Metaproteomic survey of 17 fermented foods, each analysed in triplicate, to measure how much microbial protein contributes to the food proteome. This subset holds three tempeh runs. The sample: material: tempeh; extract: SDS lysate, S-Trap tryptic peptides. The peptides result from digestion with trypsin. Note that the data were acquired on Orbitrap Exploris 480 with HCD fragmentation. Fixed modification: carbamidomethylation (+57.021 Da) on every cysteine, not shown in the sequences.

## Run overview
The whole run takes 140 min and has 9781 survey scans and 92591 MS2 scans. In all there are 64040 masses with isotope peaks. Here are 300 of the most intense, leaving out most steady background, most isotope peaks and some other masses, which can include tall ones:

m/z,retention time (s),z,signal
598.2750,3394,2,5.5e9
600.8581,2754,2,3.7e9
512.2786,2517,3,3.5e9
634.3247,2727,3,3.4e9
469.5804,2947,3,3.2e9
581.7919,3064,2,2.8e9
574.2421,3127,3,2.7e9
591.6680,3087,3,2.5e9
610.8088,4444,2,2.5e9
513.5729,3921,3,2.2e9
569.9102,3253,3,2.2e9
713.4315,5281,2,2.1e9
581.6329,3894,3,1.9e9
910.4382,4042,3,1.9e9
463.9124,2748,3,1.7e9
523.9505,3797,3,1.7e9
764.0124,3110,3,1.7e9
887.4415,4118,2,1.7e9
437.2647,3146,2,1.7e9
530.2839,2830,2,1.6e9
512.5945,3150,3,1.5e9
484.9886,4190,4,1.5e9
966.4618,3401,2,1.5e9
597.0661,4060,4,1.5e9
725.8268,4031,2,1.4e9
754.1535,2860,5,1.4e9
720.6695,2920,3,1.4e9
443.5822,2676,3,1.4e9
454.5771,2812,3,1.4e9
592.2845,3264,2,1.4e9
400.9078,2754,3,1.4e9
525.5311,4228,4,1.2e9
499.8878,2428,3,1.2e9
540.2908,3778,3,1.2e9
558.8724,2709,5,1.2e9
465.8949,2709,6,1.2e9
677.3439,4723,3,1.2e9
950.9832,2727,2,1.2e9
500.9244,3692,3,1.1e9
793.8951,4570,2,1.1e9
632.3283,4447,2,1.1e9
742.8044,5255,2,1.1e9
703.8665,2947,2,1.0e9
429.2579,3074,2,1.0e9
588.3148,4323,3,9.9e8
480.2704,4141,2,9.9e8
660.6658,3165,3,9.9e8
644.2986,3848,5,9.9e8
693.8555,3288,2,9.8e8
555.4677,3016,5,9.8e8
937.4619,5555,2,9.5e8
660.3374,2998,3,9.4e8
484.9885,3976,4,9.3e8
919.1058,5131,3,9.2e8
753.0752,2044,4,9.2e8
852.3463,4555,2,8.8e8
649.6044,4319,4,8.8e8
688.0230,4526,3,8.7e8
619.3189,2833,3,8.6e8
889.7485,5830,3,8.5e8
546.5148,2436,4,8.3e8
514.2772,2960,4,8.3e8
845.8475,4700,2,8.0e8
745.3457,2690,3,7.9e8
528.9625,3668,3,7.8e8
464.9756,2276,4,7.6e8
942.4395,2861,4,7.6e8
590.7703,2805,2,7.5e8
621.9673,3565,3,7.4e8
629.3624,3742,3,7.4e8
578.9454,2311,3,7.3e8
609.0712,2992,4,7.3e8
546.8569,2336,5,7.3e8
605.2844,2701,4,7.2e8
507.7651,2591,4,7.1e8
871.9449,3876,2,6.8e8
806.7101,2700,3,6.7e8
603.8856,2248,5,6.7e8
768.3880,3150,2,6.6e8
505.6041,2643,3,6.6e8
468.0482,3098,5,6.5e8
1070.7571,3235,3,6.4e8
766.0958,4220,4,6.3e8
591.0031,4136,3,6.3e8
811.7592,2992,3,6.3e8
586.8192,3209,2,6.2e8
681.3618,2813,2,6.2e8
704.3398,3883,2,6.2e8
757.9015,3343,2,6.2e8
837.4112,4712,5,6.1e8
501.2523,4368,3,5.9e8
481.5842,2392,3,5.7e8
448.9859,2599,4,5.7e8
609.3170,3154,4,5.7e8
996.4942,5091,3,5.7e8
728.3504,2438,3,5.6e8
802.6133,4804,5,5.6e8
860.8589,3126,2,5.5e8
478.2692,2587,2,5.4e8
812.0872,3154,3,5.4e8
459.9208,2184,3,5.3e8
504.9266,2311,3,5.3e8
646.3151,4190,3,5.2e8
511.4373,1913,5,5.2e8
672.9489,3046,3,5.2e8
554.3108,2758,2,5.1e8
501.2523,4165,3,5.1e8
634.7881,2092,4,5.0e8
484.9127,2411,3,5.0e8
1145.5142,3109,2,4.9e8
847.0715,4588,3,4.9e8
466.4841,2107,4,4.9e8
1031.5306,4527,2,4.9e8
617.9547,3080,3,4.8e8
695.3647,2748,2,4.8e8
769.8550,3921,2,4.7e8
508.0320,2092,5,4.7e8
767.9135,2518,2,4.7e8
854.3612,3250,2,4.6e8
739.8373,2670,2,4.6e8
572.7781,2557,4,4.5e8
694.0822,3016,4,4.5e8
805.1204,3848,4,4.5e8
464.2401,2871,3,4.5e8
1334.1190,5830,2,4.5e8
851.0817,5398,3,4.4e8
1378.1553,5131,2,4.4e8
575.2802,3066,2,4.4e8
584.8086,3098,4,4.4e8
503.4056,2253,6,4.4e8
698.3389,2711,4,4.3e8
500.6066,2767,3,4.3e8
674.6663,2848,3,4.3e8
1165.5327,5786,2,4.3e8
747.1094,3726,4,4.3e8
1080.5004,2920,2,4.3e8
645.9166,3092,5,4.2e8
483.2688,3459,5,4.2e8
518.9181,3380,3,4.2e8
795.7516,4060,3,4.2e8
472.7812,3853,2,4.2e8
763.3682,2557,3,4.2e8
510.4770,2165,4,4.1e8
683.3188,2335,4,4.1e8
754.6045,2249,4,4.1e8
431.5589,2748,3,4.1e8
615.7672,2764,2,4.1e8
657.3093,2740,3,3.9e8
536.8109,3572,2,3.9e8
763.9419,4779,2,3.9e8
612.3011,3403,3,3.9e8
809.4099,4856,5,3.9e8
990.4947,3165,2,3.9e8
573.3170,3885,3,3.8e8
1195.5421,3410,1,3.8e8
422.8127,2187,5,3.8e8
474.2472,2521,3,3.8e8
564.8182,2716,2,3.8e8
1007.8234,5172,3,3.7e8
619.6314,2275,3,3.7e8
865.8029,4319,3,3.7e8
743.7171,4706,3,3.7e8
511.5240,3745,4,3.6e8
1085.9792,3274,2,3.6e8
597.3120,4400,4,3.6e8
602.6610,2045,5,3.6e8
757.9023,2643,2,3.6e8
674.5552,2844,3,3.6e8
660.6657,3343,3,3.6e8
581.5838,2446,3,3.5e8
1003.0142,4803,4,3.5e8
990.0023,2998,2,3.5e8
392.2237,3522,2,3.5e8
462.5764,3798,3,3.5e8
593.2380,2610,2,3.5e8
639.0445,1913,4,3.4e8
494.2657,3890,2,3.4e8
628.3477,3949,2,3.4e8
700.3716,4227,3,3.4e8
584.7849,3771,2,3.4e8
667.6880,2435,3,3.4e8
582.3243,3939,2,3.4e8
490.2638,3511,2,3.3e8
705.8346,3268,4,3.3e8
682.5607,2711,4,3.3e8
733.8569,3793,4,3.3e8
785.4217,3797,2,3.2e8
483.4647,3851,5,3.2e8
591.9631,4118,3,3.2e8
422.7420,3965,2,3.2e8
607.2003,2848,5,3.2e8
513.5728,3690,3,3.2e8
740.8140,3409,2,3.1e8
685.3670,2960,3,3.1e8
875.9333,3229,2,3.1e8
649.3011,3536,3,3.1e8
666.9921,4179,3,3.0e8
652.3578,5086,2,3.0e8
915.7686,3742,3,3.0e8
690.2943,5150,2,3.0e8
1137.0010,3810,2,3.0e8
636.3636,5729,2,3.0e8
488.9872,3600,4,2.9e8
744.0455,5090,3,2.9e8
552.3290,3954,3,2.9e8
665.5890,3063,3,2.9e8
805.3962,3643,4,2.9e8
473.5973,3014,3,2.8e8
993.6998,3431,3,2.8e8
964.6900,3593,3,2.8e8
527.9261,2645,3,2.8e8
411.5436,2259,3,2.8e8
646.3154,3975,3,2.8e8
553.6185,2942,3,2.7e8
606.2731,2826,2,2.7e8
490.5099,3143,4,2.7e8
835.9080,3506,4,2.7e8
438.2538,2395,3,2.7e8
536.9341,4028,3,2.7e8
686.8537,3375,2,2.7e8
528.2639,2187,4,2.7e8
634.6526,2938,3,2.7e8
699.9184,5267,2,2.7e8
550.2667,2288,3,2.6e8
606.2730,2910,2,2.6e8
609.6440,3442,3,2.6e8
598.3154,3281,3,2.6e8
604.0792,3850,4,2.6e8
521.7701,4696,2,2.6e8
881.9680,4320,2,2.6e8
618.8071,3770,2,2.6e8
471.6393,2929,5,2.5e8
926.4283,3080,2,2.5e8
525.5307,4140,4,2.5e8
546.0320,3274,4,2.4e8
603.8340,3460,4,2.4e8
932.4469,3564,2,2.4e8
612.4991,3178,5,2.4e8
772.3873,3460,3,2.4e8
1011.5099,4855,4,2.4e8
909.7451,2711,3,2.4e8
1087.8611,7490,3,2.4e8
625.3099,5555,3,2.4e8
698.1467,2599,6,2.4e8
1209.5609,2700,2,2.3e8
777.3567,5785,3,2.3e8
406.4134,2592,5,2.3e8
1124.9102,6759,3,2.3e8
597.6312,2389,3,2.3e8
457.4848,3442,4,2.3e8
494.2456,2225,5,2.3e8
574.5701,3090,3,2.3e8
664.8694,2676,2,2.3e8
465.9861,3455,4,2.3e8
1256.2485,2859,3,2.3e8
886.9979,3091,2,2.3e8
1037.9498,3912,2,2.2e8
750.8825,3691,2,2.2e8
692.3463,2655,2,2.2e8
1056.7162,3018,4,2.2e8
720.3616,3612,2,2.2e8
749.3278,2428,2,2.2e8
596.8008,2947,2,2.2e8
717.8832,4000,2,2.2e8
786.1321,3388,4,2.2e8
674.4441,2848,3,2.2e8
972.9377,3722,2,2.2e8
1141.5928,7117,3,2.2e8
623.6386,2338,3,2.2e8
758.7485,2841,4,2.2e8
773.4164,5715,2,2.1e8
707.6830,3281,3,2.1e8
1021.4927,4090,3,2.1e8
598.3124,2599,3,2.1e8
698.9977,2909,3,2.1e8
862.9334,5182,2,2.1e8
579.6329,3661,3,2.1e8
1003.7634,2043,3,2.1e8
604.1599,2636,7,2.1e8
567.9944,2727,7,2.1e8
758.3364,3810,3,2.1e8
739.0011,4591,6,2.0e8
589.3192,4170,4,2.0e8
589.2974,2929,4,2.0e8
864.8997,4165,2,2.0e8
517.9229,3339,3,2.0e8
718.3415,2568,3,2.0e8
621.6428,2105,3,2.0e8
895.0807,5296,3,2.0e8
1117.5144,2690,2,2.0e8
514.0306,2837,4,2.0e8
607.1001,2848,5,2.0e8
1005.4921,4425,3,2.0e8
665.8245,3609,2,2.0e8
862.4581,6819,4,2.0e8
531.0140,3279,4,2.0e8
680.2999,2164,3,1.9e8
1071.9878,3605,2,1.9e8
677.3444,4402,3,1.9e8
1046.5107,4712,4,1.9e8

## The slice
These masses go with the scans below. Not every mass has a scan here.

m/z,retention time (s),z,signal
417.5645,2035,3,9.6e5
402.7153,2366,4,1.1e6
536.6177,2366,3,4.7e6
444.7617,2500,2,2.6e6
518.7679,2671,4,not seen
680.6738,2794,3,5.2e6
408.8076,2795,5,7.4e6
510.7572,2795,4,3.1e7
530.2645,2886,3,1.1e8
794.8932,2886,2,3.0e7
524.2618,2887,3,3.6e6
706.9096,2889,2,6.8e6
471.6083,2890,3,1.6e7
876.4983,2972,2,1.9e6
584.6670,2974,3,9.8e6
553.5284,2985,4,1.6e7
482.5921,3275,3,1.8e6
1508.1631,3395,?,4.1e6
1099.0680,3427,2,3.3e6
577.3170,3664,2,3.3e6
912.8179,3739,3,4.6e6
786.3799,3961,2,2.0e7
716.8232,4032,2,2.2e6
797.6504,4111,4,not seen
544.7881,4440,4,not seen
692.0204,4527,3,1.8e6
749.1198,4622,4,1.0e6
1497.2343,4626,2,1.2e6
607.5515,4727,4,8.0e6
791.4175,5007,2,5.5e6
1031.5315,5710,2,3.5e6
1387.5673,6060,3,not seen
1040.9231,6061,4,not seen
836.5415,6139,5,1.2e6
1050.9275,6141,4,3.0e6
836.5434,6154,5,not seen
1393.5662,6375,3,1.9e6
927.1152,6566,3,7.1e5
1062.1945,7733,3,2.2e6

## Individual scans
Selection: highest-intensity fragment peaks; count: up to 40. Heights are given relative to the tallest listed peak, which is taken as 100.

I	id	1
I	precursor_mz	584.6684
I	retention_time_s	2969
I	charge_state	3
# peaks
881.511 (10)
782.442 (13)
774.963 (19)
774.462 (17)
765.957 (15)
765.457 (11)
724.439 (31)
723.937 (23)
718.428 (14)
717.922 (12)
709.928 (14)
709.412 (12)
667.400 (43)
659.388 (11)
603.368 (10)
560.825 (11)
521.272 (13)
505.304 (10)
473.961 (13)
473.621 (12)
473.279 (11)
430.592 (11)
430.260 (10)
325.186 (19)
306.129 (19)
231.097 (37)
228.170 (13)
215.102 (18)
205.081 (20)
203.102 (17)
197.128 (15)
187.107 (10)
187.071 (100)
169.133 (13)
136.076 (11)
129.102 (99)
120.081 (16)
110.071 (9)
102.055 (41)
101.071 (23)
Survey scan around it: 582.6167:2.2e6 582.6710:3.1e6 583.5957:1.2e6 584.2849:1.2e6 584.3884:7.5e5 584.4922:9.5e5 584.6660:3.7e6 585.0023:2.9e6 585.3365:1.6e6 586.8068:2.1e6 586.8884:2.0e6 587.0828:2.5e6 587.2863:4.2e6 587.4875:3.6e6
Top candidate: VDVKKPDVKPVQITEG - 99%
Interpreted peaks: 205.081 (y2) | 306.129 (y3) | 215.102 (b2) | 782.442 (b7) | 881.511 (b8) | 505.304 (b9++) | 603.368 (b11++) | 723.937 (b13++) | 774.462 (b14++) | 187.071 (y2-H2O) | 765.457 (b14-H2O++) | 765.957 (b14-NH3++) | 187.107 (a2) | 325.186 (internal PVQ) | 101.071 (Imm-Q) | 102.055 (Imm-E) | 724.439 (b13++ M+1) | 774.963 (b14++ M+1)

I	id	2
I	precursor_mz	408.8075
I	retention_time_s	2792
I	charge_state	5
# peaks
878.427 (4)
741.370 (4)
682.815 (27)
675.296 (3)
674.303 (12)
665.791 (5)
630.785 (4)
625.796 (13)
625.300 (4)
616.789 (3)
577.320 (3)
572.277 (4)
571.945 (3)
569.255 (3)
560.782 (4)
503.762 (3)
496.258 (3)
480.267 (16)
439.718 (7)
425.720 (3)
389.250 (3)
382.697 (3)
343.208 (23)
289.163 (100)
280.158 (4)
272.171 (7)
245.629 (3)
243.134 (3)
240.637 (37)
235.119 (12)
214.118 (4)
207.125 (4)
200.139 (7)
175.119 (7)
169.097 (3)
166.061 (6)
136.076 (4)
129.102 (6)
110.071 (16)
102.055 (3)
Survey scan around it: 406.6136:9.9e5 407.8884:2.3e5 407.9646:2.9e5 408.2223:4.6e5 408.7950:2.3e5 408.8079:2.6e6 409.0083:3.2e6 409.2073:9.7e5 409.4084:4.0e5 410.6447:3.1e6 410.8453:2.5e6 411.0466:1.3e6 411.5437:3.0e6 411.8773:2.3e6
Top candidate: VNLERPMHLEEDPHAPR - 90%
Interpreted peaks: 175.119 (y1) | 272.171 (y2) | 343.208 (y3) | 480.267 (y4) | 240.637 (y4++) | 577.320 (y5) | 289.163 (y5++) | 571.945 (y14+++) | 214.118 (b2) | 169.097 (internal AP) | 207.125 (internal PH-CO) | 235.119 (internal PH) | 243.134 (internal LE) | 102.055 (Imm-E) | 110.071 (Imm-H) | 572.277 (y14+++ M+1)

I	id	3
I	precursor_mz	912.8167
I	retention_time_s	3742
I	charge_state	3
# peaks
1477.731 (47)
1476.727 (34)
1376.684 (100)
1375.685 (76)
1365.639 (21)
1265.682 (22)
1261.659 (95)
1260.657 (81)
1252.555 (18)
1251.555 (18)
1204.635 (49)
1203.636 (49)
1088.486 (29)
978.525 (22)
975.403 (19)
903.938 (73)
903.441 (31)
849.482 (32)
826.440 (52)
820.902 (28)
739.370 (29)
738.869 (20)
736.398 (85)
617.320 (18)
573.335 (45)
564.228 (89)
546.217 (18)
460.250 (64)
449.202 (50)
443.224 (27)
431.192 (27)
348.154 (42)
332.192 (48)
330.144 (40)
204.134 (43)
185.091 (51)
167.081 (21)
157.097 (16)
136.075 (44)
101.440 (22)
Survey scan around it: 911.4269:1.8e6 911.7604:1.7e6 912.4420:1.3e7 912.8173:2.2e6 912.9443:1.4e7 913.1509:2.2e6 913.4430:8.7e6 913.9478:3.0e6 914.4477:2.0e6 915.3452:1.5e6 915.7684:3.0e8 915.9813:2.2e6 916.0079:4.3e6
Top candidate: LAQGPVDKSFTAPSAPAATVPQSAQAPK via the M+1 peak - 45%; or ISMLDTDETFIQLIDRLSAIQQGK via the M+1 peak - 20%
More than one sequence is compatible with the scan.
Interpreted peaks, taking the likeliest candidate: 826.440 (y8) | 1265.682 (y13) | 1203.636 (y25-NH3++)

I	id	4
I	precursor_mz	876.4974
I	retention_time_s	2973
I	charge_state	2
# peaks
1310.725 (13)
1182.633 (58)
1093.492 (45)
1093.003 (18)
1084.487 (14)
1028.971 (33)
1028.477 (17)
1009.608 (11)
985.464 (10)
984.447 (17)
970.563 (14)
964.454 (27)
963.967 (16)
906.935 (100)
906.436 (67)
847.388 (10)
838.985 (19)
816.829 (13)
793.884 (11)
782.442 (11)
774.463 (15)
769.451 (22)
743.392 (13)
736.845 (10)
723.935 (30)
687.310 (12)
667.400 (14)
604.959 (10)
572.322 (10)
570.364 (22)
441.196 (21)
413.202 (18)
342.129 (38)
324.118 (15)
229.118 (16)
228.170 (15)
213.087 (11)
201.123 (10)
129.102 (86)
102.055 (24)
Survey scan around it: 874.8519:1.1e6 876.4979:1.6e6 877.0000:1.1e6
The same neutral mass as scan 1, at another charge and at about the same time. Recurring here: that scan's b7, b13++ and b14++.
Top candidate: VDVKKPDVKPVQITEG - 99%
Interpreted peaks: 743.392 (y7) | 970.563 (y9) | 1182.633 (y11) | 1310.725 (y12) | 769.451 (y14++) | 570.364 (b5) | 782.442 (b7) | 1009.608 (b9) | 667.400 (b12++) | 723.935 (b13++) | 774.463 (b14++) | 838.985 (b15++) | 102.055 (Imm-E)

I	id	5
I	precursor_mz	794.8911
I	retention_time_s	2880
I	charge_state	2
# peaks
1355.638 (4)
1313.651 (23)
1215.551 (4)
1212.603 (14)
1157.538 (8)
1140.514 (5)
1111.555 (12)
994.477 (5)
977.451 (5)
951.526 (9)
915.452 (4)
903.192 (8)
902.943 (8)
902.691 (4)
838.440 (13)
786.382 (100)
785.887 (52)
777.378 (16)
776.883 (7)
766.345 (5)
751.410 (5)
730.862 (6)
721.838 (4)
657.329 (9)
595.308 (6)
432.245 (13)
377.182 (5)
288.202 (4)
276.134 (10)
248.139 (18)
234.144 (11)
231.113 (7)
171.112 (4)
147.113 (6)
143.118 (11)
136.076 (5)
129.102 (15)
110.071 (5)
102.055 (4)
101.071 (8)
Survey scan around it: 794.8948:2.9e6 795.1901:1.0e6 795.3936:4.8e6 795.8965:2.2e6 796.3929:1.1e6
Top candidate: QFTTCLSRYPTSK - 99%
Interpreted peaks: 147.113 (y1) | 234.144 (y2) | 432.245 (y4) | 595.308 (y5) | 751.410 (y6) | 838.440 (y7) | 951.526 (y8) | 1111.555 (y9) | 1212.603 (y10) | 1313.651 (y11) | 657.329 (y11++) | 730.862 (y12++) | 276.134 (b2) | 377.182 (b3) | 994.477 (b8) | 1157.538 (b9) | 1355.638 (b11) | 721.838 (b12++) | 129.102 (y1-H2O) | 977.451 (b8-NH3) | 1140.514 (b9-NH3) | 101.071 (a1) | 248.139 (a2) | 785.887 (parent-H2O++) | 786.382 (parent-NH3++) | 136.076 (Imm-Y)

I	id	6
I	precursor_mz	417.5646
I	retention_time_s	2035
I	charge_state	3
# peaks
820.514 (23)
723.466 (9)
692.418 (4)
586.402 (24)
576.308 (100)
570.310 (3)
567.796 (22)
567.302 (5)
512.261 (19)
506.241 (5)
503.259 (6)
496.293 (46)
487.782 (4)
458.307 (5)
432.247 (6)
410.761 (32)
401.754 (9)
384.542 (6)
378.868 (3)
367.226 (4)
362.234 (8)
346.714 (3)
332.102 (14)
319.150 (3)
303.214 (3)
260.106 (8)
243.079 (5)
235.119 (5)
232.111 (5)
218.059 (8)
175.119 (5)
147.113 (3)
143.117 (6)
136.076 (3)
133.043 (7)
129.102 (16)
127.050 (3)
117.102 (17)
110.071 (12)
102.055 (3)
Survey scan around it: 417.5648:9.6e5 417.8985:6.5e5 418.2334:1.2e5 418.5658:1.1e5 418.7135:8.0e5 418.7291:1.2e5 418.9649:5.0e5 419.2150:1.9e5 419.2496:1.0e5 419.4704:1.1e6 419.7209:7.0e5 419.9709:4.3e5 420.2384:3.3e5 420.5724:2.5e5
Top candidate: VCGNPHGLIRK - 99%
Interpreted peaks: 147.113 (y1) | 303.214 (y2) | 586.402 (y5) | 723.466 (y6) | 362.234 (y6++) | 820.514 (y7) | 410.761 (y7++) | 496.293 (y9++) | 576.308 (y10++) | 384.542 (y10+++) | 260.106 (b2) | 129.102 (y1-H2O) | 487.782 (y9-NH3++) | 567.796 (y10-NH3++) | 232.111 (a2) | 218.059 (internal CG) | 235.119 (internal PH) | 332.102 (internal CGN) | 110.071 (Imm-H) | 133.043 (Imm-C(cam))

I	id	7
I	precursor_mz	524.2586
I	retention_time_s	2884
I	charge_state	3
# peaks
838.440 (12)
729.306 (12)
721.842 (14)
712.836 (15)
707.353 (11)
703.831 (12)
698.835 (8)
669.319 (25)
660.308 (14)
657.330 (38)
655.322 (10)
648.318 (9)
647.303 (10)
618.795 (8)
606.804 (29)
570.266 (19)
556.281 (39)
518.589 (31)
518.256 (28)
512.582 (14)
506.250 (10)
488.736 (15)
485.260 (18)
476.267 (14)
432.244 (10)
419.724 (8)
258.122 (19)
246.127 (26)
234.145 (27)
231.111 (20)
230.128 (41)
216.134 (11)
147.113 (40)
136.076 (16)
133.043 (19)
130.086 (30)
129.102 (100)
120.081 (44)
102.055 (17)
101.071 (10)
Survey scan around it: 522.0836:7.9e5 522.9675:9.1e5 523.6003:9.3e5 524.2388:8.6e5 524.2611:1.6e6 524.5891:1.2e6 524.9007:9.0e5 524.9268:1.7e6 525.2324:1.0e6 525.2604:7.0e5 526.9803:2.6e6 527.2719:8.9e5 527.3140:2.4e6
Relative to scan 5, the neutral mass is about 18.01 Da lighter. Recurring here: scan 5's y1, y2, y4 and y7. Shifted by that mass, divided by the ion's charge: that scan's b12++ to 712.836, y11++ to 648.318.
Top candidate: QFT[-18.0106]TCLSRYPTSK - 75%
Interpreted peaks: 147.113 (y1) | 234.145 (y2) | 432.244 (y4) | 838.440 (y7) | 419.724 (y7++) | 476.267 (y8++) | 556.281 (y9++) | 606.804 (y10++) | 648.318 (y11++) | 488.736 (b8++) | 570.266 (b9++) | 618.795 (b10++) | 669.319 (b11++) | 712.836 (b12++) | 129.102 (y1-H2O) | 130.086 (y1-NH3) | 216.134 (y2-H2O) | 258.122 (b2-H2O) | 660.308 (b11-H2O++) | 703.831 (b12-H2O++) | 101.071 (a1) | 518.256 (parent-H2O+++) | 518.589 (parent-NH3+++) | 231.111 (internal FT[-18.0106]) | 120.081 (Imm-F) | 133.043 (Imm-C(cam)) | 136.076 (Imm-Y)

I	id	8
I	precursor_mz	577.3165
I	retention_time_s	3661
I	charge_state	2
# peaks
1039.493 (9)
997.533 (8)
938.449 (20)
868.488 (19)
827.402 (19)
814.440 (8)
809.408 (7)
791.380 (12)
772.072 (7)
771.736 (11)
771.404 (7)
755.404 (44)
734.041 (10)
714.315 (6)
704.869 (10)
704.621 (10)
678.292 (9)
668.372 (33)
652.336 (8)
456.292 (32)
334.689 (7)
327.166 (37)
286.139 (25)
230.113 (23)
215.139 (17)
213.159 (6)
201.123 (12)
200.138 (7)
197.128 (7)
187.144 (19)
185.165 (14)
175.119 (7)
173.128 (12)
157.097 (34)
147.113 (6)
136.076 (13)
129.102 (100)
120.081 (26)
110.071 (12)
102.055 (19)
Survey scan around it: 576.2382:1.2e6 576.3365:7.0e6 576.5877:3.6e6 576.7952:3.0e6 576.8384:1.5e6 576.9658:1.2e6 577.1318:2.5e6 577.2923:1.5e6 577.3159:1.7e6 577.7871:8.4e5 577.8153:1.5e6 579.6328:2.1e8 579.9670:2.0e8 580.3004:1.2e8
Top candidate: GVEISPDPIAR - 99%
Interpreted peaks: 175.119 (y1) | 456.292 (y4) | 668.372 (y6) | 334.689 (y6++) | 755.404 (y7) | 868.488 (y8) | 997.533 (y9) | 157.097 (b2) | 286.139 (b3) | 129.102 (a2) | 173.128 (internal IS-CO) | 201.123 (internal IS) | 102.055 (Imm-E)
Looks chimeric with: ITFLEDGETK (2+, m/z 576.79): 147.113 (y1) | 215.139 (b2) | 678.292 (y6) | 791.380 (y7) | 938.449 (y8) | 1039.493 (y9)

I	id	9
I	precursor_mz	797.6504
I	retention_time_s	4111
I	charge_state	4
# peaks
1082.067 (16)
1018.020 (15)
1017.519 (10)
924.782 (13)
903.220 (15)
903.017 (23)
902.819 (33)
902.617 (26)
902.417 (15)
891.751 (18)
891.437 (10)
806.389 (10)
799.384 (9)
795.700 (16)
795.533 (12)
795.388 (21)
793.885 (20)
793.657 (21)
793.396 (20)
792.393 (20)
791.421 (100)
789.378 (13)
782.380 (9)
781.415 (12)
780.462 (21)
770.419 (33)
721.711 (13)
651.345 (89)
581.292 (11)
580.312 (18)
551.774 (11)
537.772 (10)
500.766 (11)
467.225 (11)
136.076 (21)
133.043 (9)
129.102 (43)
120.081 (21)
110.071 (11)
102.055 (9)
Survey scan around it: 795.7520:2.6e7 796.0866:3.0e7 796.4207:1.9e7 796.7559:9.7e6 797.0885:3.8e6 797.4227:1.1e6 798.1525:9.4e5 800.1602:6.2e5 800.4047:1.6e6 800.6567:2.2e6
Top candidate: ARETHELGAHFESLADKVTDHAAANVVGNK - 60%
Interpreted peaks: 551.774 (b10++) | 782.380 (b21+++) | 891.437 (b25+++) | 129.102 (y1-H2O) | 793.396 (parent-NH3++++) | 102.055 (Imm-E) | 110.071 (Imm-H) | 120.081 (Imm-F)

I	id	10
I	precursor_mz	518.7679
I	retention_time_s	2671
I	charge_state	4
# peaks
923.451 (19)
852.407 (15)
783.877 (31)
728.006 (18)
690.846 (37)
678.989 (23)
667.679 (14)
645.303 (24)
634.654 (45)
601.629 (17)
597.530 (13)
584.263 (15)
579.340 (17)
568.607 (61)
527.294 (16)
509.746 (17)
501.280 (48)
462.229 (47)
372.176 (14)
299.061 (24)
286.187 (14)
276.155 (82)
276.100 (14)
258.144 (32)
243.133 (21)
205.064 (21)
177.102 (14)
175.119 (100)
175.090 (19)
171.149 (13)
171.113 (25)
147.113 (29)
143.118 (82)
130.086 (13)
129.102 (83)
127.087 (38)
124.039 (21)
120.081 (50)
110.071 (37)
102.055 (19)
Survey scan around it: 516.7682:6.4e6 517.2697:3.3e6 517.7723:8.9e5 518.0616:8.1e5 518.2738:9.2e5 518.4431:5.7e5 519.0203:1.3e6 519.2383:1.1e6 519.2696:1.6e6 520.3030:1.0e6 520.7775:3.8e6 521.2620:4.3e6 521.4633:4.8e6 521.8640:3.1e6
Top candidate: AVVVHADPDDLGRGGHELSK - 90%
Interpreted peaks: 147.113 (y1) | 527.294 (y10++) | 690.846 (y13++) | 783.877 (y15++) | 852.407 (y16++) | 568.607 (y16+++) | 601.629 (y17+++) | 634.654 (y18+++) | 667.679 (y19+++) | 171.113 (b2) | 129.102 (y1-H2O) | 130.086 (y1-NH3) | 143.118 (a2) | 102.055 (Imm-E) | 110.071 (Imm-H)

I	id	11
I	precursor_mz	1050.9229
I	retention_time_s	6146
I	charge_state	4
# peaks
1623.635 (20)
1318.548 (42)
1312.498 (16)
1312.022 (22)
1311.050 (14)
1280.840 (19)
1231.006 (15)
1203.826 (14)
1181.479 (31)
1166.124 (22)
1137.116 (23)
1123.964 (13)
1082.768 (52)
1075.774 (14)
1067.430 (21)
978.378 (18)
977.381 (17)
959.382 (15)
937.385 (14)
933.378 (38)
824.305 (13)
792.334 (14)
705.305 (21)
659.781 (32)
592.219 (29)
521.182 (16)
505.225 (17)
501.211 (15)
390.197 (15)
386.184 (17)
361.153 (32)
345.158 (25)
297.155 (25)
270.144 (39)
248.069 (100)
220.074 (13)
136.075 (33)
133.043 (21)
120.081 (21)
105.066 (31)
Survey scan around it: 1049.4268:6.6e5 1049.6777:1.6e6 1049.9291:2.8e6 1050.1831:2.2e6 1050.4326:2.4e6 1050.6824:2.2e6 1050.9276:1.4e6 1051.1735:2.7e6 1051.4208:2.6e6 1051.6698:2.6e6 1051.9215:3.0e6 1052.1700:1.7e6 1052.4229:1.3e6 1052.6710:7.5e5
Top candidate: unassigned

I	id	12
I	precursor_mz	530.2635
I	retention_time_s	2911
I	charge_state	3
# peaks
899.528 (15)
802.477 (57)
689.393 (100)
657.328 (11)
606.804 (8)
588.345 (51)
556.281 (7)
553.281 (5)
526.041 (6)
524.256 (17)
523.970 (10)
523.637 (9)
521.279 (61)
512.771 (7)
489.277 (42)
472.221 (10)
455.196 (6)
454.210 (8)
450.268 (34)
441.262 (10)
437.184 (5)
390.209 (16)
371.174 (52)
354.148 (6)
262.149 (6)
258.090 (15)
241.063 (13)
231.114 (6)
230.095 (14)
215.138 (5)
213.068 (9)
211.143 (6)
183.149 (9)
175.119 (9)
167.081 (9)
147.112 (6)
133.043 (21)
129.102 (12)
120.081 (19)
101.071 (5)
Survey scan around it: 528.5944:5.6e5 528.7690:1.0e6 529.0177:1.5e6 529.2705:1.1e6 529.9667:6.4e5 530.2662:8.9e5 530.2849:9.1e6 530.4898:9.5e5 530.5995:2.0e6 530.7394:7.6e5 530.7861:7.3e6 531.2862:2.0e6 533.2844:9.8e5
Top candidate: QFTTCLSRYPTSK - 90%
Interpreted peaks: 147.112 (y1) | 556.281 (y9++) | 606.804 (y10++) | 657.328 (y11++) | 129.102 (y1-H2O) | 101.071 (a1) | 524.256 (parent-H2O+++) | 120.081 (Imm-F) | 133.043 (Imm-C(cam))
Looks chimeric with: CPLTVVQSR (2+, m/z 530.28): 175.119 (y1) | 258.090 (b2) | 262.149 (y2) | 371.174 (b3) | 390.209 (y3) | 472.221 (b4) | 489.277 (y4) | 588.345 (y5) | 689.393 (y6) | 802.477 (y7) | 899.528 (y8)

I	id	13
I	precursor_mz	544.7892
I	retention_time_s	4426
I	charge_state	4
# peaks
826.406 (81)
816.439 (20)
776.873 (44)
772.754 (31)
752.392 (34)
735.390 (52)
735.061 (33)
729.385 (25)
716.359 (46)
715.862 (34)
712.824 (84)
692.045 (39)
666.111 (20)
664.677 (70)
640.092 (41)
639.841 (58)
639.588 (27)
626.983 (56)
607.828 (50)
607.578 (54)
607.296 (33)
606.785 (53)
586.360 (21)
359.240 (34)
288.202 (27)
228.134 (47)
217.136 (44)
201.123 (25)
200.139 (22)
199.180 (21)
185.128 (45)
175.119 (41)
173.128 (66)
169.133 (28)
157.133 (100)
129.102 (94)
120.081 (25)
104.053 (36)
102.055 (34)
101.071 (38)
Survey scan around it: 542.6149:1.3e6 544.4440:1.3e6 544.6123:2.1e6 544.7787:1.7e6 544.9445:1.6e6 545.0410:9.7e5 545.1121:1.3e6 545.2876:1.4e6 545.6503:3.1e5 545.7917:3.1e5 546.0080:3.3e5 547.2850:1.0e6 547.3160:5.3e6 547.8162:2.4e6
Top candidate: ALINLVKPDDRDPYYLDR - 90%
Interpreted peaks: 175.119 (y1) | 826.406 (y6) | 606.785 (y9++) | 712.824 (y11++) | 776.873 (y12++) | 626.983 (y15+++) | 664.677 (y16+++) | 185.128 (b2) | 157.133 (a2)

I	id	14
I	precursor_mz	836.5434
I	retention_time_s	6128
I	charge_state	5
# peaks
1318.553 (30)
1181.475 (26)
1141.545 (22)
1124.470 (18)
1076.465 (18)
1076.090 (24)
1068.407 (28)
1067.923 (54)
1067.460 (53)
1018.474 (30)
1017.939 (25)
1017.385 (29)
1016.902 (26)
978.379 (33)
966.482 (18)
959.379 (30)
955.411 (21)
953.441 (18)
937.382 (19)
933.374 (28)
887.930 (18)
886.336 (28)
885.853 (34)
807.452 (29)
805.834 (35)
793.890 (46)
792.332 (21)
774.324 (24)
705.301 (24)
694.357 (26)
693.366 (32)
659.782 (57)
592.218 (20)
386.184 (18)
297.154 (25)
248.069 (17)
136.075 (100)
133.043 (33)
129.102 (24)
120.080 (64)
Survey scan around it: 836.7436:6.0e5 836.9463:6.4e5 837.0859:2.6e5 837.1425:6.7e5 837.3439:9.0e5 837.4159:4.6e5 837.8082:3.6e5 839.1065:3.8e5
Top candidate: SCICALSYPAQCFCVDITDFCYEPCKPSEDDKEN - 90%
Interpreted peaks: 933.374 (y8) | 1318.553 (y11) | 659.782 (y11++) | 805.834 (y13++) | 885.853 (y14++) | 959.379 (y15++) | 1016.902 (y16++) | 1181.475 (y19++) | 248.069 (b2) | 592.218 (b5) | 705.301 (b6) | 792.332 (b7) | 955.411 (b8) | 774.324 (b7-H2O) | 937.382 (b8-H2O) | 297.154 (internal PAQ) | 386.184 (internal PCK) | 120.080 (Imm-F) | 133.043 (Imm-C(cam)) | 136.075 (Imm-Y)

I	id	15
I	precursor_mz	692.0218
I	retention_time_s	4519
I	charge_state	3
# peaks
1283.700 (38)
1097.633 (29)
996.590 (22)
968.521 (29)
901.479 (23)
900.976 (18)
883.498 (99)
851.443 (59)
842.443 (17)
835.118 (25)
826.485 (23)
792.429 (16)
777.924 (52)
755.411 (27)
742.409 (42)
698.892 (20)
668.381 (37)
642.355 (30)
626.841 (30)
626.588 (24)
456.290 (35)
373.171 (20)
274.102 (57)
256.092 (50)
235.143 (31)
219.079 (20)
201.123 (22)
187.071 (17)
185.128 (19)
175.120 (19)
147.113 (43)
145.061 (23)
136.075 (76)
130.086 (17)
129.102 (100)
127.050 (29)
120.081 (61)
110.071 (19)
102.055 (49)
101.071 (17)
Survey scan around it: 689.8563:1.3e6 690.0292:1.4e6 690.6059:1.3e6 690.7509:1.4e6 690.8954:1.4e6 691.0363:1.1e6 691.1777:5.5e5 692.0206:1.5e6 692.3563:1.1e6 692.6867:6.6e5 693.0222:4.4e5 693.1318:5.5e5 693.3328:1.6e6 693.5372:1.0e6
Top candidate: ADYDVEVKGVEISPDPIAR via the M+1 peak - 85%
Interpreted peaks: 175.120 (y1) | 456.290 (y4) | 668.381 (y6) | 755.411 (y7) | 187.071 (b2) | 102.055 (Imm-E) | 136.075 (Imm-Y)

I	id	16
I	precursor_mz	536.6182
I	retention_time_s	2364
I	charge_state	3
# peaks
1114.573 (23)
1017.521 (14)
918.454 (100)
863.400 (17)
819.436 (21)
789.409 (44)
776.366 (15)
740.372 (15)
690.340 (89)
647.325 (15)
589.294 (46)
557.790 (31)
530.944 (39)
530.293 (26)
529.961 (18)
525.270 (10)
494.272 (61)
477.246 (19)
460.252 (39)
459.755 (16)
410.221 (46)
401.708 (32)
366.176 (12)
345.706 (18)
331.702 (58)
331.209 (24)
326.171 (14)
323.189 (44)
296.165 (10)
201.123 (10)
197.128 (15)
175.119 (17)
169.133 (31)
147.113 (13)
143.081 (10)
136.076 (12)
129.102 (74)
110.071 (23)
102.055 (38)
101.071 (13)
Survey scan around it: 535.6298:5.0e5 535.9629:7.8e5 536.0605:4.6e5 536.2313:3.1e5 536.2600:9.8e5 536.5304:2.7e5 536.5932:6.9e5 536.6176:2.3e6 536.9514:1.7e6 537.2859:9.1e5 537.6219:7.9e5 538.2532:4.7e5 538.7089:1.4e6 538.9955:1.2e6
Top candidate: KEVHPVEVTEEGVR - 99%
Interpreted peaks: 175.119 (y1) | 331.209 (y3) | 460.252 (y4) | 589.294 (y5) | 690.340 (y6) | 789.409 (y7) | 918.454 (y8) | 1017.521 (y9) | 1114.573 (y10) | 557.790 (y10++) | 740.372 (y13++) | 494.272 (b4) | 296.165 (b5++) | 819.436 (b7) | 410.221 (b7++) | 459.755 (b8++) | 477.246 (b4-NH3) | 401.708 (b7-NH3++) | 530.944 (parent-NH3+++) | 169.133 (internal PV-CO) | 197.128 (internal PV) | 201.123 (internal VT) | 326.171 (internal PVE) | 366.176 (internal EVH) | 102.055 (Imm-E) | 110.071 (Imm-H)

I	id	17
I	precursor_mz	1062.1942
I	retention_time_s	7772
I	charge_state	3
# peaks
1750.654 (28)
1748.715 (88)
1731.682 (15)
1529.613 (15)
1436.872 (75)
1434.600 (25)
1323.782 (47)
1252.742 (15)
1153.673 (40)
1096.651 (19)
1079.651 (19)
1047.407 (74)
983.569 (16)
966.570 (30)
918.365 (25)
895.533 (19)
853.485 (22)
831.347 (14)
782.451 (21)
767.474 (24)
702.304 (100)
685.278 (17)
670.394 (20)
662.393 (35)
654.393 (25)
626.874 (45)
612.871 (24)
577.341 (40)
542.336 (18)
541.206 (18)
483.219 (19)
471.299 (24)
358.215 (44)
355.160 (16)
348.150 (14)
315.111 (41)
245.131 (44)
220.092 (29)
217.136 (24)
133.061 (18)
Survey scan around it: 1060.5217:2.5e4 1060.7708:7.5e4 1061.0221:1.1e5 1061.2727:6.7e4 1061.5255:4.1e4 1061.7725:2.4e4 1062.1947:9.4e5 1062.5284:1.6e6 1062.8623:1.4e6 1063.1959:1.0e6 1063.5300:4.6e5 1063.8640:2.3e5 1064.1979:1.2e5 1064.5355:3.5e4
Top candidate: none found

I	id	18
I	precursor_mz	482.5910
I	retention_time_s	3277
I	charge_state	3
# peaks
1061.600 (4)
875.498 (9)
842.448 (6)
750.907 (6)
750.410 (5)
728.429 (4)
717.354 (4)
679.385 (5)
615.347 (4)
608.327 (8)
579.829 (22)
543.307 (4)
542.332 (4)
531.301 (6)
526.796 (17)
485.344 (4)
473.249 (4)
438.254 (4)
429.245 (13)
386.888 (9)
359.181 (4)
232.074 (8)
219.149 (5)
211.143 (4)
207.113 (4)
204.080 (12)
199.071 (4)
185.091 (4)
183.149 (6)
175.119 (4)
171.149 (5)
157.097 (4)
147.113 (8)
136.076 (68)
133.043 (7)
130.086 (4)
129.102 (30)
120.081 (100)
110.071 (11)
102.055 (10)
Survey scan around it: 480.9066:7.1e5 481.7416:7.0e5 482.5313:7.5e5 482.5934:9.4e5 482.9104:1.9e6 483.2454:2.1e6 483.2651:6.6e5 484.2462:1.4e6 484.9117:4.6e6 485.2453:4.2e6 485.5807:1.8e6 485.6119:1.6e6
Top candidate: ESAPSVFENPIKK - 99%
Interpreted peaks: 147.113 (y1) | 485.344 (y4) | 728.429 (y6) | 875.498 (y7) | 438.254 (y7++) | 1061.600 (y9) | 531.301 (y9++) | 579.829 (y10++) | 386.888 (y10+++) | 615.347 (y11++) | 129.102 (y1-H2O) | 130.086 (y1-NH3) | 429.245 (y7-H2O++) | 199.071 (b2-H2O) | 102.055 (a1) | 157.097 (internal PS-CO) | 183.149 (internal PI-CO) | 185.091 (internal PS) | 211.143 (internal PI) | 120.081 (Imm-F)

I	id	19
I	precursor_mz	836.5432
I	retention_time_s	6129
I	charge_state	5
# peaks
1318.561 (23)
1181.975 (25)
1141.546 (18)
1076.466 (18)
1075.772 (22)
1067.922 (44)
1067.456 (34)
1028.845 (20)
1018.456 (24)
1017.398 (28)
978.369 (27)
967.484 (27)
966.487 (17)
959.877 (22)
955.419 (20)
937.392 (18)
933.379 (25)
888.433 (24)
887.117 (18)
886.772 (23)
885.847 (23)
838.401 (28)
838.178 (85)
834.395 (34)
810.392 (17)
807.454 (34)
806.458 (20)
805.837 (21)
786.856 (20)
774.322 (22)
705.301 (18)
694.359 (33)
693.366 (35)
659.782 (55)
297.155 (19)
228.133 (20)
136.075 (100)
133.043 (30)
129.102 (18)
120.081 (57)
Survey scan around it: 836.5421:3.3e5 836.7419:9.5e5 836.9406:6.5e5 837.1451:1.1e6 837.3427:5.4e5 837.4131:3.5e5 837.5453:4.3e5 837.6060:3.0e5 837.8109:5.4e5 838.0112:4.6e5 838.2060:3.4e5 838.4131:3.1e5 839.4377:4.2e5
The same precursor as scan 14 and at about the same time. The peaks in common include that scan's b6, y8, y11, y11++, y13++ and y14++.
Top candidate: SCICALSYPAQCFCVDITDFCYEPCKPSEDDKEN - 60%
Interpreted peaks: 933.379 (y8) | 1318.561 (y11) | 659.782 (y11++) | 805.837 (y13++) | 885.847 (y14++) | 705.301 (b6) | 774.322 (b7-H2O) | 937.392 (b8-H2O) | 297.155 (internal PAQ) | 120.081 (Imm-F) | 133.043 (Imm-C(cam)) | 136.075 (Imm-Y)

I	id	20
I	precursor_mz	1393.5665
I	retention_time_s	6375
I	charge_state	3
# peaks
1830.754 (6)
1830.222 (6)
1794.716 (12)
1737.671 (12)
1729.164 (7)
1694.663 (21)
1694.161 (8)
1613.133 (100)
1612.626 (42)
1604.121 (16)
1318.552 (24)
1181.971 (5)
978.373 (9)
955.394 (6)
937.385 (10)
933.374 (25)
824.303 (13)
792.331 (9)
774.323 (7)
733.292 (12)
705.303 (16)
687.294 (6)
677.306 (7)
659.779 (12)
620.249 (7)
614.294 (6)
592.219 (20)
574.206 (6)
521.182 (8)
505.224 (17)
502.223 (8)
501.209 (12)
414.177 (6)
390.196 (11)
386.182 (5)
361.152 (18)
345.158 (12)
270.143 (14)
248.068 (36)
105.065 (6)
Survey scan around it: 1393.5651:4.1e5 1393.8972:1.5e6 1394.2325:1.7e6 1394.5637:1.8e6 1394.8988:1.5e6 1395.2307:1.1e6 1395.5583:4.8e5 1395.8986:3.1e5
The same neutral mass as scan 14, in a different charge state, but 4 min later. Recurring here: scan 14's b2, b5, b6, b7, b8, y8, y11 and y11++.
Top candidate: SCICALSYPAQCFCVDITDFCYEPCKPSEDDKEN - 90%
Interpreted peaks: 390.196 (y3) | 505.224 (y4) | 620.249 (y5) | 933.374 (y8) | 1318.552 (y11) | 659.779 (y11++) | 1694.161 (y27++) | 248.068 (b2) | 361.152 (b3) | 521.182 (b4) | 592.219 (b5) | 705.303 (b6) | 792.331 (b7) | 955.394 (b8) | 1604.121 (y26-NH3++) | 1729.164 (y28-NH3++) | 574.206 (b5-H2O) | 687.294 (b6-H2O) | 774.323 (b7-H2O) | 937.385 (b8-H2O) | 677.306 (a6) | 345.158 (internal ICA) | 386.182 (internal PCK) | 1694.663 (y27++ M+1)

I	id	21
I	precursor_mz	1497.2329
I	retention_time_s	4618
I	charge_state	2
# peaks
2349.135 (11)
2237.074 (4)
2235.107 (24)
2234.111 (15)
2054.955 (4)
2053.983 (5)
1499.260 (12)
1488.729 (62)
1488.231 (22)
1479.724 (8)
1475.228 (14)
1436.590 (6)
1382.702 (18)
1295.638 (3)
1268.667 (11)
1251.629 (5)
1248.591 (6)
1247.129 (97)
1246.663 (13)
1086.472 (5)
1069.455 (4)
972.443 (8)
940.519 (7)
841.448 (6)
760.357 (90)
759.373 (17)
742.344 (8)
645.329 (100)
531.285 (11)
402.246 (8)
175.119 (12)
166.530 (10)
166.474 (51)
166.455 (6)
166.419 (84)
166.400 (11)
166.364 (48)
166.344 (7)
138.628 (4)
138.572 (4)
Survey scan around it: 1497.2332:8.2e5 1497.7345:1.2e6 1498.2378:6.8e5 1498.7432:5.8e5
Top candidate: LQSGDALRVPSGTTYYVVNPDN[+0.9840]NENLR - 90%
Interpreted peaks: 175.119 (y1) | 402.246 (y3) | 531.285 (y4) | 645.329 (y5) | 760.357 (y6) | 972.443 (y8) | 1086.472 (y9) | 1247.129 (y22++) | 841.448 (b8) | 940.519 (b9) | 2234.111 (b21) | 2349.135 (b22) | 742.344 (y6-H2O) | 1069.455 (y9-NH3) | 1295.638 (y23-H2O++) | 1488.231 (parent-H2O++) | 1488.729 (parent-NH3++) | 2235.107 (b21 M+1)

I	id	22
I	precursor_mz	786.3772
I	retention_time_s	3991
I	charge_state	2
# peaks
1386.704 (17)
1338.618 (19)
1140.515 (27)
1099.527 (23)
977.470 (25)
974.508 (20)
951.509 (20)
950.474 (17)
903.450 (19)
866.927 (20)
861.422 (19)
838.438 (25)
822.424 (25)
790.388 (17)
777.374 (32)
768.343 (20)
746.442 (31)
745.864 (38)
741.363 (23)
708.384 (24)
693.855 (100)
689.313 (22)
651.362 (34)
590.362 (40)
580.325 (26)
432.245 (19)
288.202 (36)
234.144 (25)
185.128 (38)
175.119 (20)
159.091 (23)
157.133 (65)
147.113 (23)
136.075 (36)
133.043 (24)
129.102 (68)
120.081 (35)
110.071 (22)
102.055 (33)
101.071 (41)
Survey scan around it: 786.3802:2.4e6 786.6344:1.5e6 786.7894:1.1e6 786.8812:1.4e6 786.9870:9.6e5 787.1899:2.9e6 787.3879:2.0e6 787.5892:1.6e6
Relative to scan 5, this peptide measures about 17.03 Da lighter. Recurring here: scan 5's y1, y2, y4 and y7. Shifted by that mass: that scan's b9 to 1140.515, b11 to 1338.618.
Top candidate: [-17.0265]-QFTTCLSRYPTSK - 99%
Interpreted peaks: 147.113 (y1) | 234.144 (y2) | 432.245 (y4) | 838.438 (y7) | 1140.515 (b9) | 1338.618 (b11) | 129.102 (y1-H2O) | 777.374 (parent-H2O++) | 101.071 (Imm-Q) | 120.081 (Imm-F) | 133.043 (Imm-C(cam)) | 136.075 (Imm-Y)

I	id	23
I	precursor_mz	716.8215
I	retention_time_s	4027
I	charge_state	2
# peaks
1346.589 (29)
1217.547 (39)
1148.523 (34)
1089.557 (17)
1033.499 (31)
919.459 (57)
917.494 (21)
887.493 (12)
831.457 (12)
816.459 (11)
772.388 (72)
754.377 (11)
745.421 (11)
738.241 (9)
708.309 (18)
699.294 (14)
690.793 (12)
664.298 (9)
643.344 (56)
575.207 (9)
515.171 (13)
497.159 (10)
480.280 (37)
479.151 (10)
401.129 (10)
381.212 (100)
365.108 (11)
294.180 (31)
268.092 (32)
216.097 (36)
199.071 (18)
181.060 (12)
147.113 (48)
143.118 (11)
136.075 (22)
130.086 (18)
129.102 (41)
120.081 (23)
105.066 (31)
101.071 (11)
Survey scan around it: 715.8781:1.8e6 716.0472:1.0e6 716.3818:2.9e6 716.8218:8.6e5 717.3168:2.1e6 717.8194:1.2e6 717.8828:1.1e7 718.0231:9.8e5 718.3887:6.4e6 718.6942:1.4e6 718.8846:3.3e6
Top candidate: SQS[-18.0106]DNFEYVSFK - 90%
Interpreted peaks: 147.113 (y1) | 294.180 (y2) | 381.212 (y3) | 480.280 (y4) | 643.344 (y5) | 772.388 (y6) | 919.459 (y7) | 1033.499 (y8) | 1148.523 (y9) | 1217.547 (y10) | 216.097 (b2) | 129.102 (y1-H2O) | 130.086 (y1-NH3) | 754.377 (y6-H2O) | 664.298 (y11-H2O++) | 199.071 (b2-NH3) | 268.092 (b3-NH3) | 497.159 (b5-NH3) | 708.309 (parent-NH3++) | 101.071 (Imm-Q) | 120.081 (Imm-F) | 136.075 (Imm-Y)

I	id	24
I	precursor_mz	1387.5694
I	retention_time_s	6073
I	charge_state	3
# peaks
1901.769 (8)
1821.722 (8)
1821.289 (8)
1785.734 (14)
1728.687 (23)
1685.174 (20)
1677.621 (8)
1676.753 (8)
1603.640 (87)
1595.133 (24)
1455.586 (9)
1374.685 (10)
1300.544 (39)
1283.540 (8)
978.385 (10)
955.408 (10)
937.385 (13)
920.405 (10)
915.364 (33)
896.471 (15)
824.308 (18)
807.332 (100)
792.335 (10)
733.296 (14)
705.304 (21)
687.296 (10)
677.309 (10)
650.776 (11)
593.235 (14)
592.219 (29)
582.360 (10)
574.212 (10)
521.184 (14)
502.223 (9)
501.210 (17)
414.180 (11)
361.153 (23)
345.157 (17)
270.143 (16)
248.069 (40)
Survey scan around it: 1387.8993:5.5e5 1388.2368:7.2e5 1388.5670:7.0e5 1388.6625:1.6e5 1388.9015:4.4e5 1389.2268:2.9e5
Top candidate: SCICALSYPAQCFCVDITDFCYEPCKPS[-18.0106]EDDKEN - 15%; or SCICALSYPAQCFCVDITDFCYEPCKPSE[-18.0106]DDKEN - 5%; or SCICALSYPAQCFCVDITDFCYEPCKPSEDDKE[-18.0106]N - 5%; or SCICALSYPAQCFCVDITDFCYEPCKPSED[-18.0106]DKEN - 5%
These differ only in where the modification sits.
Interpreted peaks, taking the likeliest candidate: 915.364 (y8) | 1300.544 (y11) | 650.776 (y11++) | 1603.640 (y26++) | 1685.174 (y27++) | 1728.687 (y28++) | 248.069 (b2) | 361.153 (b3) | 521.184 (b4) | 592.219 (b5) | 705.304 (b6) | 792.335 (b7) | 1595.133 (y26-NH3++) | 574.212 (b5-H2O) | 687.296 (b6-H2O) | 937.385 (b8-H2O) | 677.309 (a6) | 345.157 (internal ICA)

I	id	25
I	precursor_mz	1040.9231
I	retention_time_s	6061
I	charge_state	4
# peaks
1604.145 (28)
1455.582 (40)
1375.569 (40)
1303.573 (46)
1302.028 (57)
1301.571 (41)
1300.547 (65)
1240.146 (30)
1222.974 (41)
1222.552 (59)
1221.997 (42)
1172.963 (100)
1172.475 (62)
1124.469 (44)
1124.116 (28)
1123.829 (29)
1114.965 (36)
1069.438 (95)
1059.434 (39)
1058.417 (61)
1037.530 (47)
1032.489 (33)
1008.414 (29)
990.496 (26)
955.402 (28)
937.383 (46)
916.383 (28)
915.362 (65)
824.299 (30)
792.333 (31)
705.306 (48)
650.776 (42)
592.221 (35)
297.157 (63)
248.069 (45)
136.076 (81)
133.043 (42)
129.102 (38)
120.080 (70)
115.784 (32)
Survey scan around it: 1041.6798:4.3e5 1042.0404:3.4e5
Top candidate: SCICALSYPAQCFCVDITDFCYEPCKPS[-18.0106]EDDKEN - 10%; or SCICALSYPAQCFCVDITDFCYEPCKPSEDDKE[-18.0106]N - 5%; or SCICALSYPAQCFCVDITDFCYEPCKPSE[-18.0106]DDKEN - 5%; or SCICALSYPAQCFCVDITDFCYEPCKPSED[-18.0106]DKEN - 5%
These differ only in where the modification sits.
Interpreted peaks, taking the likeliest candidate: 915.362 (y8) | 1300.547 (y11) | 650.776 (y11++) | 1058.417 (y17++) | 1114.965 (y18++) | 1172.475 (y19++) | 1221.997 (y20++) | 1302.028 (y21++) | 1375.569 (y22++) | 1455.582 (y23++) | 1069.438 (y26+++) | 248.069 (b2) | 592.221 (b5) | 705.306 (b6) | 792.333 (b7) | 955.402 (b8) | 937.383 (b8-H2O) | 297.157 (internal PAQ) | 120.080 (Imm-F) | 133.043 (Imm-C(cam)) | 136.076 (Imm-Y)

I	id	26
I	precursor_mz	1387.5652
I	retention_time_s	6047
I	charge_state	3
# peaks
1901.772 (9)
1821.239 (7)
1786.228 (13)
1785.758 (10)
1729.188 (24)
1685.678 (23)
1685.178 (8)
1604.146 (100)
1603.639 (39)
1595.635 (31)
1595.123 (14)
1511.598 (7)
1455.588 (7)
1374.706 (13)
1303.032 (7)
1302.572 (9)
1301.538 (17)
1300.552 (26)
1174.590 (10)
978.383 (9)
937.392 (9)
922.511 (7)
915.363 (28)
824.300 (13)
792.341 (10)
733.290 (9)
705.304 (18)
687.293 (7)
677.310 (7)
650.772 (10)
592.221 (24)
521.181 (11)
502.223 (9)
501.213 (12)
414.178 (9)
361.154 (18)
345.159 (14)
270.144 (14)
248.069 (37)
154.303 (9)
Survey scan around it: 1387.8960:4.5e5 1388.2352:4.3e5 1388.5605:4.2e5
Top candidate: SCICALSYPAQCFCVDITDFCYEPCKPS[-18.0106]EDDKEN - 15%; or SCICALSYPAQCFCVDITDFCYEPCKPSE[-18.0106]DDKEN - 5%; or SCICALSYPAQCFCVDITDFCYEPCKPSEDDKE[-18.0106]N - 5%; or SCICALSYPAQCFCVDITDFCYEPCKPSED[-18.0106]DKEN - 5%
These differ only in where the modification sits.
Interpreted peaks, taking the likeliest candidate: 915.363 (y8) | 1300.552 (y11) | 650.772 (y11++) | 1455.588 (y23++) | 1603.639 (y26++) | 1685.178 (y27++) | 248.069 (b2) | 361.154 (b3) | 521.181 (b4) | 592.221 (b5) | 705.304 (b6) | 792.341 (b7) | 1595.123 (y26-NH3++) | 687.293 (b6-H2O) | 937.392 (b8-H2O) | 677.310 (a6) | 345.159 (internal ICA) | 1595.635 (y26-NH3++ M+1) | 1604.146 (y26++ M+1) | 1685.678 (y27++ M+1)

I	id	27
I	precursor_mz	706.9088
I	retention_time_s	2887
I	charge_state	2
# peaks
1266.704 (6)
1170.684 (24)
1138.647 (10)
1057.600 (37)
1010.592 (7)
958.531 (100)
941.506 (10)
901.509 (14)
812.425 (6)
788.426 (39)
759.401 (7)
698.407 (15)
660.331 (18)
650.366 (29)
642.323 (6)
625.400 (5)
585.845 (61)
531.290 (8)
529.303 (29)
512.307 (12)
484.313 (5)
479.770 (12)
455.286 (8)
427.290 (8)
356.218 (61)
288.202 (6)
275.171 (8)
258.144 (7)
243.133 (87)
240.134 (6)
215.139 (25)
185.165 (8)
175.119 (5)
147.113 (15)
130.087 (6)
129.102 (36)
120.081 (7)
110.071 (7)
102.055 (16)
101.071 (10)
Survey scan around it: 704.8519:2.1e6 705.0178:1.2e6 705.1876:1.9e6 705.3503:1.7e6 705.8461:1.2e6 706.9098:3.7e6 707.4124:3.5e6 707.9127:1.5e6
Top candidate: IELVGIKEQQQK - 99%
Interpreted peaks: 147.113 (y1) | 275.171 (y2) | 531.290 (y4) | 660.331 (y5) | 788.426 (y6) | 901.509 (y7) | 958.531 (y8) | 479.770 (y8++) | 1057.600 (y9) | 529.303 (y9++) | 1170.684 (y10) | 585.845 (y10++) | 650.366 (y11++) | 243.133 (b2) | 356.218 (b3) | 455.286 (b4) | 512.307 (b5) | 1010.592 (b9) | 1138.647 (b10) | 1266.704 (b11) | 129.102 (y1-H2O) | 130.087 (y1-NH3) | 258.144 (y2-NH3) | 642.323 (y5-H2O) | 941.506 (y8-NH3) | 215.139 (a2) | 427.290 (a4) | 484.313 (a5) | 101.071 (Imm-Q) | 102.055 (Imm-E)

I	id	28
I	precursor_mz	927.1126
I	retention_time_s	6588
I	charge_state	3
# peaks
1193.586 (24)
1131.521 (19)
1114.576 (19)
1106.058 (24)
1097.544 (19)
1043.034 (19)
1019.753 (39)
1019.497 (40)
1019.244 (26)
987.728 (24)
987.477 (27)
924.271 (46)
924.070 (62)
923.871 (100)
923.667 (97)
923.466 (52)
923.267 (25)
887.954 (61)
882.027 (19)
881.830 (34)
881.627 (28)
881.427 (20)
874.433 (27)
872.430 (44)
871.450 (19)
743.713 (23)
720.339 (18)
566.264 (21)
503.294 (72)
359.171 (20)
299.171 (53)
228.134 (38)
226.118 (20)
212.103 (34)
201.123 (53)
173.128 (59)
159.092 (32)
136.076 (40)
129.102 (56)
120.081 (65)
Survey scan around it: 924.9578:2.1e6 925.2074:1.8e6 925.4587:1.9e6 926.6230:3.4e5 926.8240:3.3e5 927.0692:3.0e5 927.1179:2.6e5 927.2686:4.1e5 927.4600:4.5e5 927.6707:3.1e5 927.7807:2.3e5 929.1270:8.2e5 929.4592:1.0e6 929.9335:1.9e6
Top candidate: no reliable match

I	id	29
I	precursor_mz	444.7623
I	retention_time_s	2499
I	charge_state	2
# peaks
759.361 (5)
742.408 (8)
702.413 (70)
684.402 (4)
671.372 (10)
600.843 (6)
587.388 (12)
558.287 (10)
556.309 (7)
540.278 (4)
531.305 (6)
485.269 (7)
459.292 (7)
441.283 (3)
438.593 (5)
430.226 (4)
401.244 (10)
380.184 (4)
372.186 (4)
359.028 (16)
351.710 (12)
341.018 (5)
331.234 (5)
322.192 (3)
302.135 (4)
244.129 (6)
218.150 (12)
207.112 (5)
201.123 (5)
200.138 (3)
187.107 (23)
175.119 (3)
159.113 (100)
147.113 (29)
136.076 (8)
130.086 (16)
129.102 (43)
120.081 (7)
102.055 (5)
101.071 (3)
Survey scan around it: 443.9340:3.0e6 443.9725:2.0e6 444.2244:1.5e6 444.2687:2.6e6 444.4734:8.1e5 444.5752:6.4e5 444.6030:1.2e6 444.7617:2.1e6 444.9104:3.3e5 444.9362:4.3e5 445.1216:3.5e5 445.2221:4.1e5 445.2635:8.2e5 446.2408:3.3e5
Top candidate: SVDKQIAK - 99%
Interpreted peaks: 147.113 (y1) | 218.150 (y2) | 331.234 (y3) | 459.292 (y4) | 587.388 (y5) | 702.413 (y6) | 351.710 (y6++) | 401.244 (y7++) | 187.107 (b2) | 302.135 (b3) | 430.226 (b4) | 558.287 (b5) | 671.372 (b6) | 742.408 (b7) | 129.102 (y1-H2O) | 130.086 (y1-NH3) | 200.138 (y2-H2O) | 201.123 (y2-NH3) | 441.283 (y4-H2O) | 684.402 (y6-H2O) | 540.278 (b5-H2O) | 159.113 (a2) | 244.129 (internal DK) | 372.186 (internal DKQ) | 485.269 (internal DKQI) | 101.071 (Imm-Q)

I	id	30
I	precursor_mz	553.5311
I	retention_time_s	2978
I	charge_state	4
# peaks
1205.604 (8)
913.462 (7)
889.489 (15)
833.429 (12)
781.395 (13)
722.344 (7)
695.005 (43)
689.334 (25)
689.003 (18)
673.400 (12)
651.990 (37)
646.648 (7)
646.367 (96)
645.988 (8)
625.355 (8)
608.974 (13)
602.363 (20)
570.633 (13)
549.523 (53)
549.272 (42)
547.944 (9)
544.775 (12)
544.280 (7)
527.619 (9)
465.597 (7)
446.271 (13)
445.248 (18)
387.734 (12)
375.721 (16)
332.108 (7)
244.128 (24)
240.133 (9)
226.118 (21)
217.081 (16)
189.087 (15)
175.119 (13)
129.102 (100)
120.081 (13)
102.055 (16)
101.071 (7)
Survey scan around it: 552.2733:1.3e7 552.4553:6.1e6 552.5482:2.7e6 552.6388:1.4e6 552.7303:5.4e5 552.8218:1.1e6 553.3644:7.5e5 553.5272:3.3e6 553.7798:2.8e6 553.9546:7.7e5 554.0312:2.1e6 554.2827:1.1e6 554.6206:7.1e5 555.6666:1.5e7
Top candidate: KEEDEGEQPRPFPFPRPR - 65%
Interpreted peaks: 175.119 (y1) | 465.597 (y11+++) | 527.619 (y13+++) | 570.633 (y14+++) | 608.974 (y15+++) | 651.990 (y16+++) | 695.005 (y17+++) | 625.355 (y10-NH3++) | 240.133 (b2-H2O) | 549.272 (parent-NH3++++) | 101.071 (Imm-Q) | 102.055 (Imm-E) | 120.081 (Imm-F) | 549.523 (parent-NH3++++ M+1)

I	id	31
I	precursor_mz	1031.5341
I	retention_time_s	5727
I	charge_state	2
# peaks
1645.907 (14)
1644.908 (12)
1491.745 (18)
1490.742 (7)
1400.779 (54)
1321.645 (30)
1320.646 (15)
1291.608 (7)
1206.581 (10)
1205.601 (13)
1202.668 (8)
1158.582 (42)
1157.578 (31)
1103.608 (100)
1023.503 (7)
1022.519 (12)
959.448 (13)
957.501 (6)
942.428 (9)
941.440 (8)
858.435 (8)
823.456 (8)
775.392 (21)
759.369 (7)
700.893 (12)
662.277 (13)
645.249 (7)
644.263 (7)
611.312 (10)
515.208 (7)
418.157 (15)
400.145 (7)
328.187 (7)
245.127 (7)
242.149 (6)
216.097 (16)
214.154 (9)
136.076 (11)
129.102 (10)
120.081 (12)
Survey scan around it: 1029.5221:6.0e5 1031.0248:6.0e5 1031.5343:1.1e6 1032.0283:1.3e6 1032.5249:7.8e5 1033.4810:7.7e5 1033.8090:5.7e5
Top candidate: NTDSPFPTVPGYDVAGVVVK - 90%
Interpreted peaks: 1103.608 (y11) | 1202.668 (y12) | 1400.779 (y14) | 700.893 (y14++) | 1644.908 (y16) | 216.097 (b2) | 418.157 (b4) | 515.208 (b5) | 662.277 (b6) | 959.448 (b9) | 129.102 (y1-H2O) | 400.145 (b4-H2O) | 644.263 (b6-H2O) | 645.249 (b6-NH3) | 941.440 (b9-H2O) | 942.428 (b9-NH3) | 1022.519 (parent-H2O++) | 245.127 (internal PF) | 120.081 (Imm-F) | 136.076 (Imm-Y) | 1645.907 (y16 M+1)
Looks chimeric with: QISELGIYPAVDPLDSTSR (2+, m/z 1031.03): 242.149 (b2) | 775.392 (y7) | 1157.578 (y11) | 1320.646 (y12) | 1490.742 (y14)

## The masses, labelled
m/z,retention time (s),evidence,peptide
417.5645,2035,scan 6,VCGNPHGLIRK
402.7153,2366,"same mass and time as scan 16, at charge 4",KEVHPVEVTEEGVR
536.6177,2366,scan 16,KEVHPVEVTEEGVR
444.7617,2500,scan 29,SVDKQIAK
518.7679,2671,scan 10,AVVVHADPDDLGRGGHELSK
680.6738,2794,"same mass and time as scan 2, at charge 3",VNLERPMHLEEDPHAPR
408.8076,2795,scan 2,VNLERPMHLEEDPHAPR
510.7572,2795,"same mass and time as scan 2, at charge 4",VNLERPMHLEEDPHAPR
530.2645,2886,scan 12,QFTTCLSRYPTSK
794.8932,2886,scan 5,QFTTCLSRYPTSK
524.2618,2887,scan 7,QFT[-18.0106]TCLSRYPTSK (uncertain)
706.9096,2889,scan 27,IELVGIKEQQQK
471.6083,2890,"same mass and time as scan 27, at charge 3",IELVGIKEQQQK
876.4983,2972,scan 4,VDVKKPDVKPVQITEG
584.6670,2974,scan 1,VDVKKPDVKPVQITEG
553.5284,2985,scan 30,KEEDEGEQPRPFPFPRPR (uncertain)
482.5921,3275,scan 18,ESAPSVFENPIKK
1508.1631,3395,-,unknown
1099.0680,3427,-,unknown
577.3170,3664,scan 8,GVEISPDPIAR
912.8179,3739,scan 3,LAQGPVDKSFTAPSAPAATVPQSAQAPK via the M+1 peak (only a guess)
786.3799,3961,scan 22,[-17.0265]-QFTTCLSRYPTSK
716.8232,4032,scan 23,SQS[-18.0106]DNFEYVSFK
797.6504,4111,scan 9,ARETHELGAHFESLADKVTDHAAANVVGNK (uncertain)
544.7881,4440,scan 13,ALINLVKPDDRDPYYLDR
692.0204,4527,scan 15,ADYDVEVKGVEISPDPIAR via the M+1 peak
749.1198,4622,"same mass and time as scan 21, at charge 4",LQSGDALRVPSGTTYYVVNPDN[+0.9840]NENLR
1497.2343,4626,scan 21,LQSGDALRVPSGTTYYVVNPDN[+0.9840]NENLR
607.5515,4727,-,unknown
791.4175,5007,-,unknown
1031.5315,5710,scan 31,NTDSPFPTVPGYDVAGVVVK
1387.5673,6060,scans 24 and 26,SCICALSYPAQCFCVDITDFCYEPCKPS[-18.0106]EDDKEN (only a guess)
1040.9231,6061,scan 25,SCICALSYPAQCFCVDITDFCYEPCKPS[-18.0106]EDDKEN (only a guess)
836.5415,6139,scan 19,SCICALSYPAQCFCVDITDFCYEPCKPSEDDKEN (uncertain)
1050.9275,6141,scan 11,unknown
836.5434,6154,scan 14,SCICALSYPAQCFCVDITDFCYEPCKPSEDDKEN
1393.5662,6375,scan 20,SCICALSYPAQCFCVDITDFCYEPCKPSEDDKEN
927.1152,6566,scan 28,unknown
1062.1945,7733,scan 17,unknown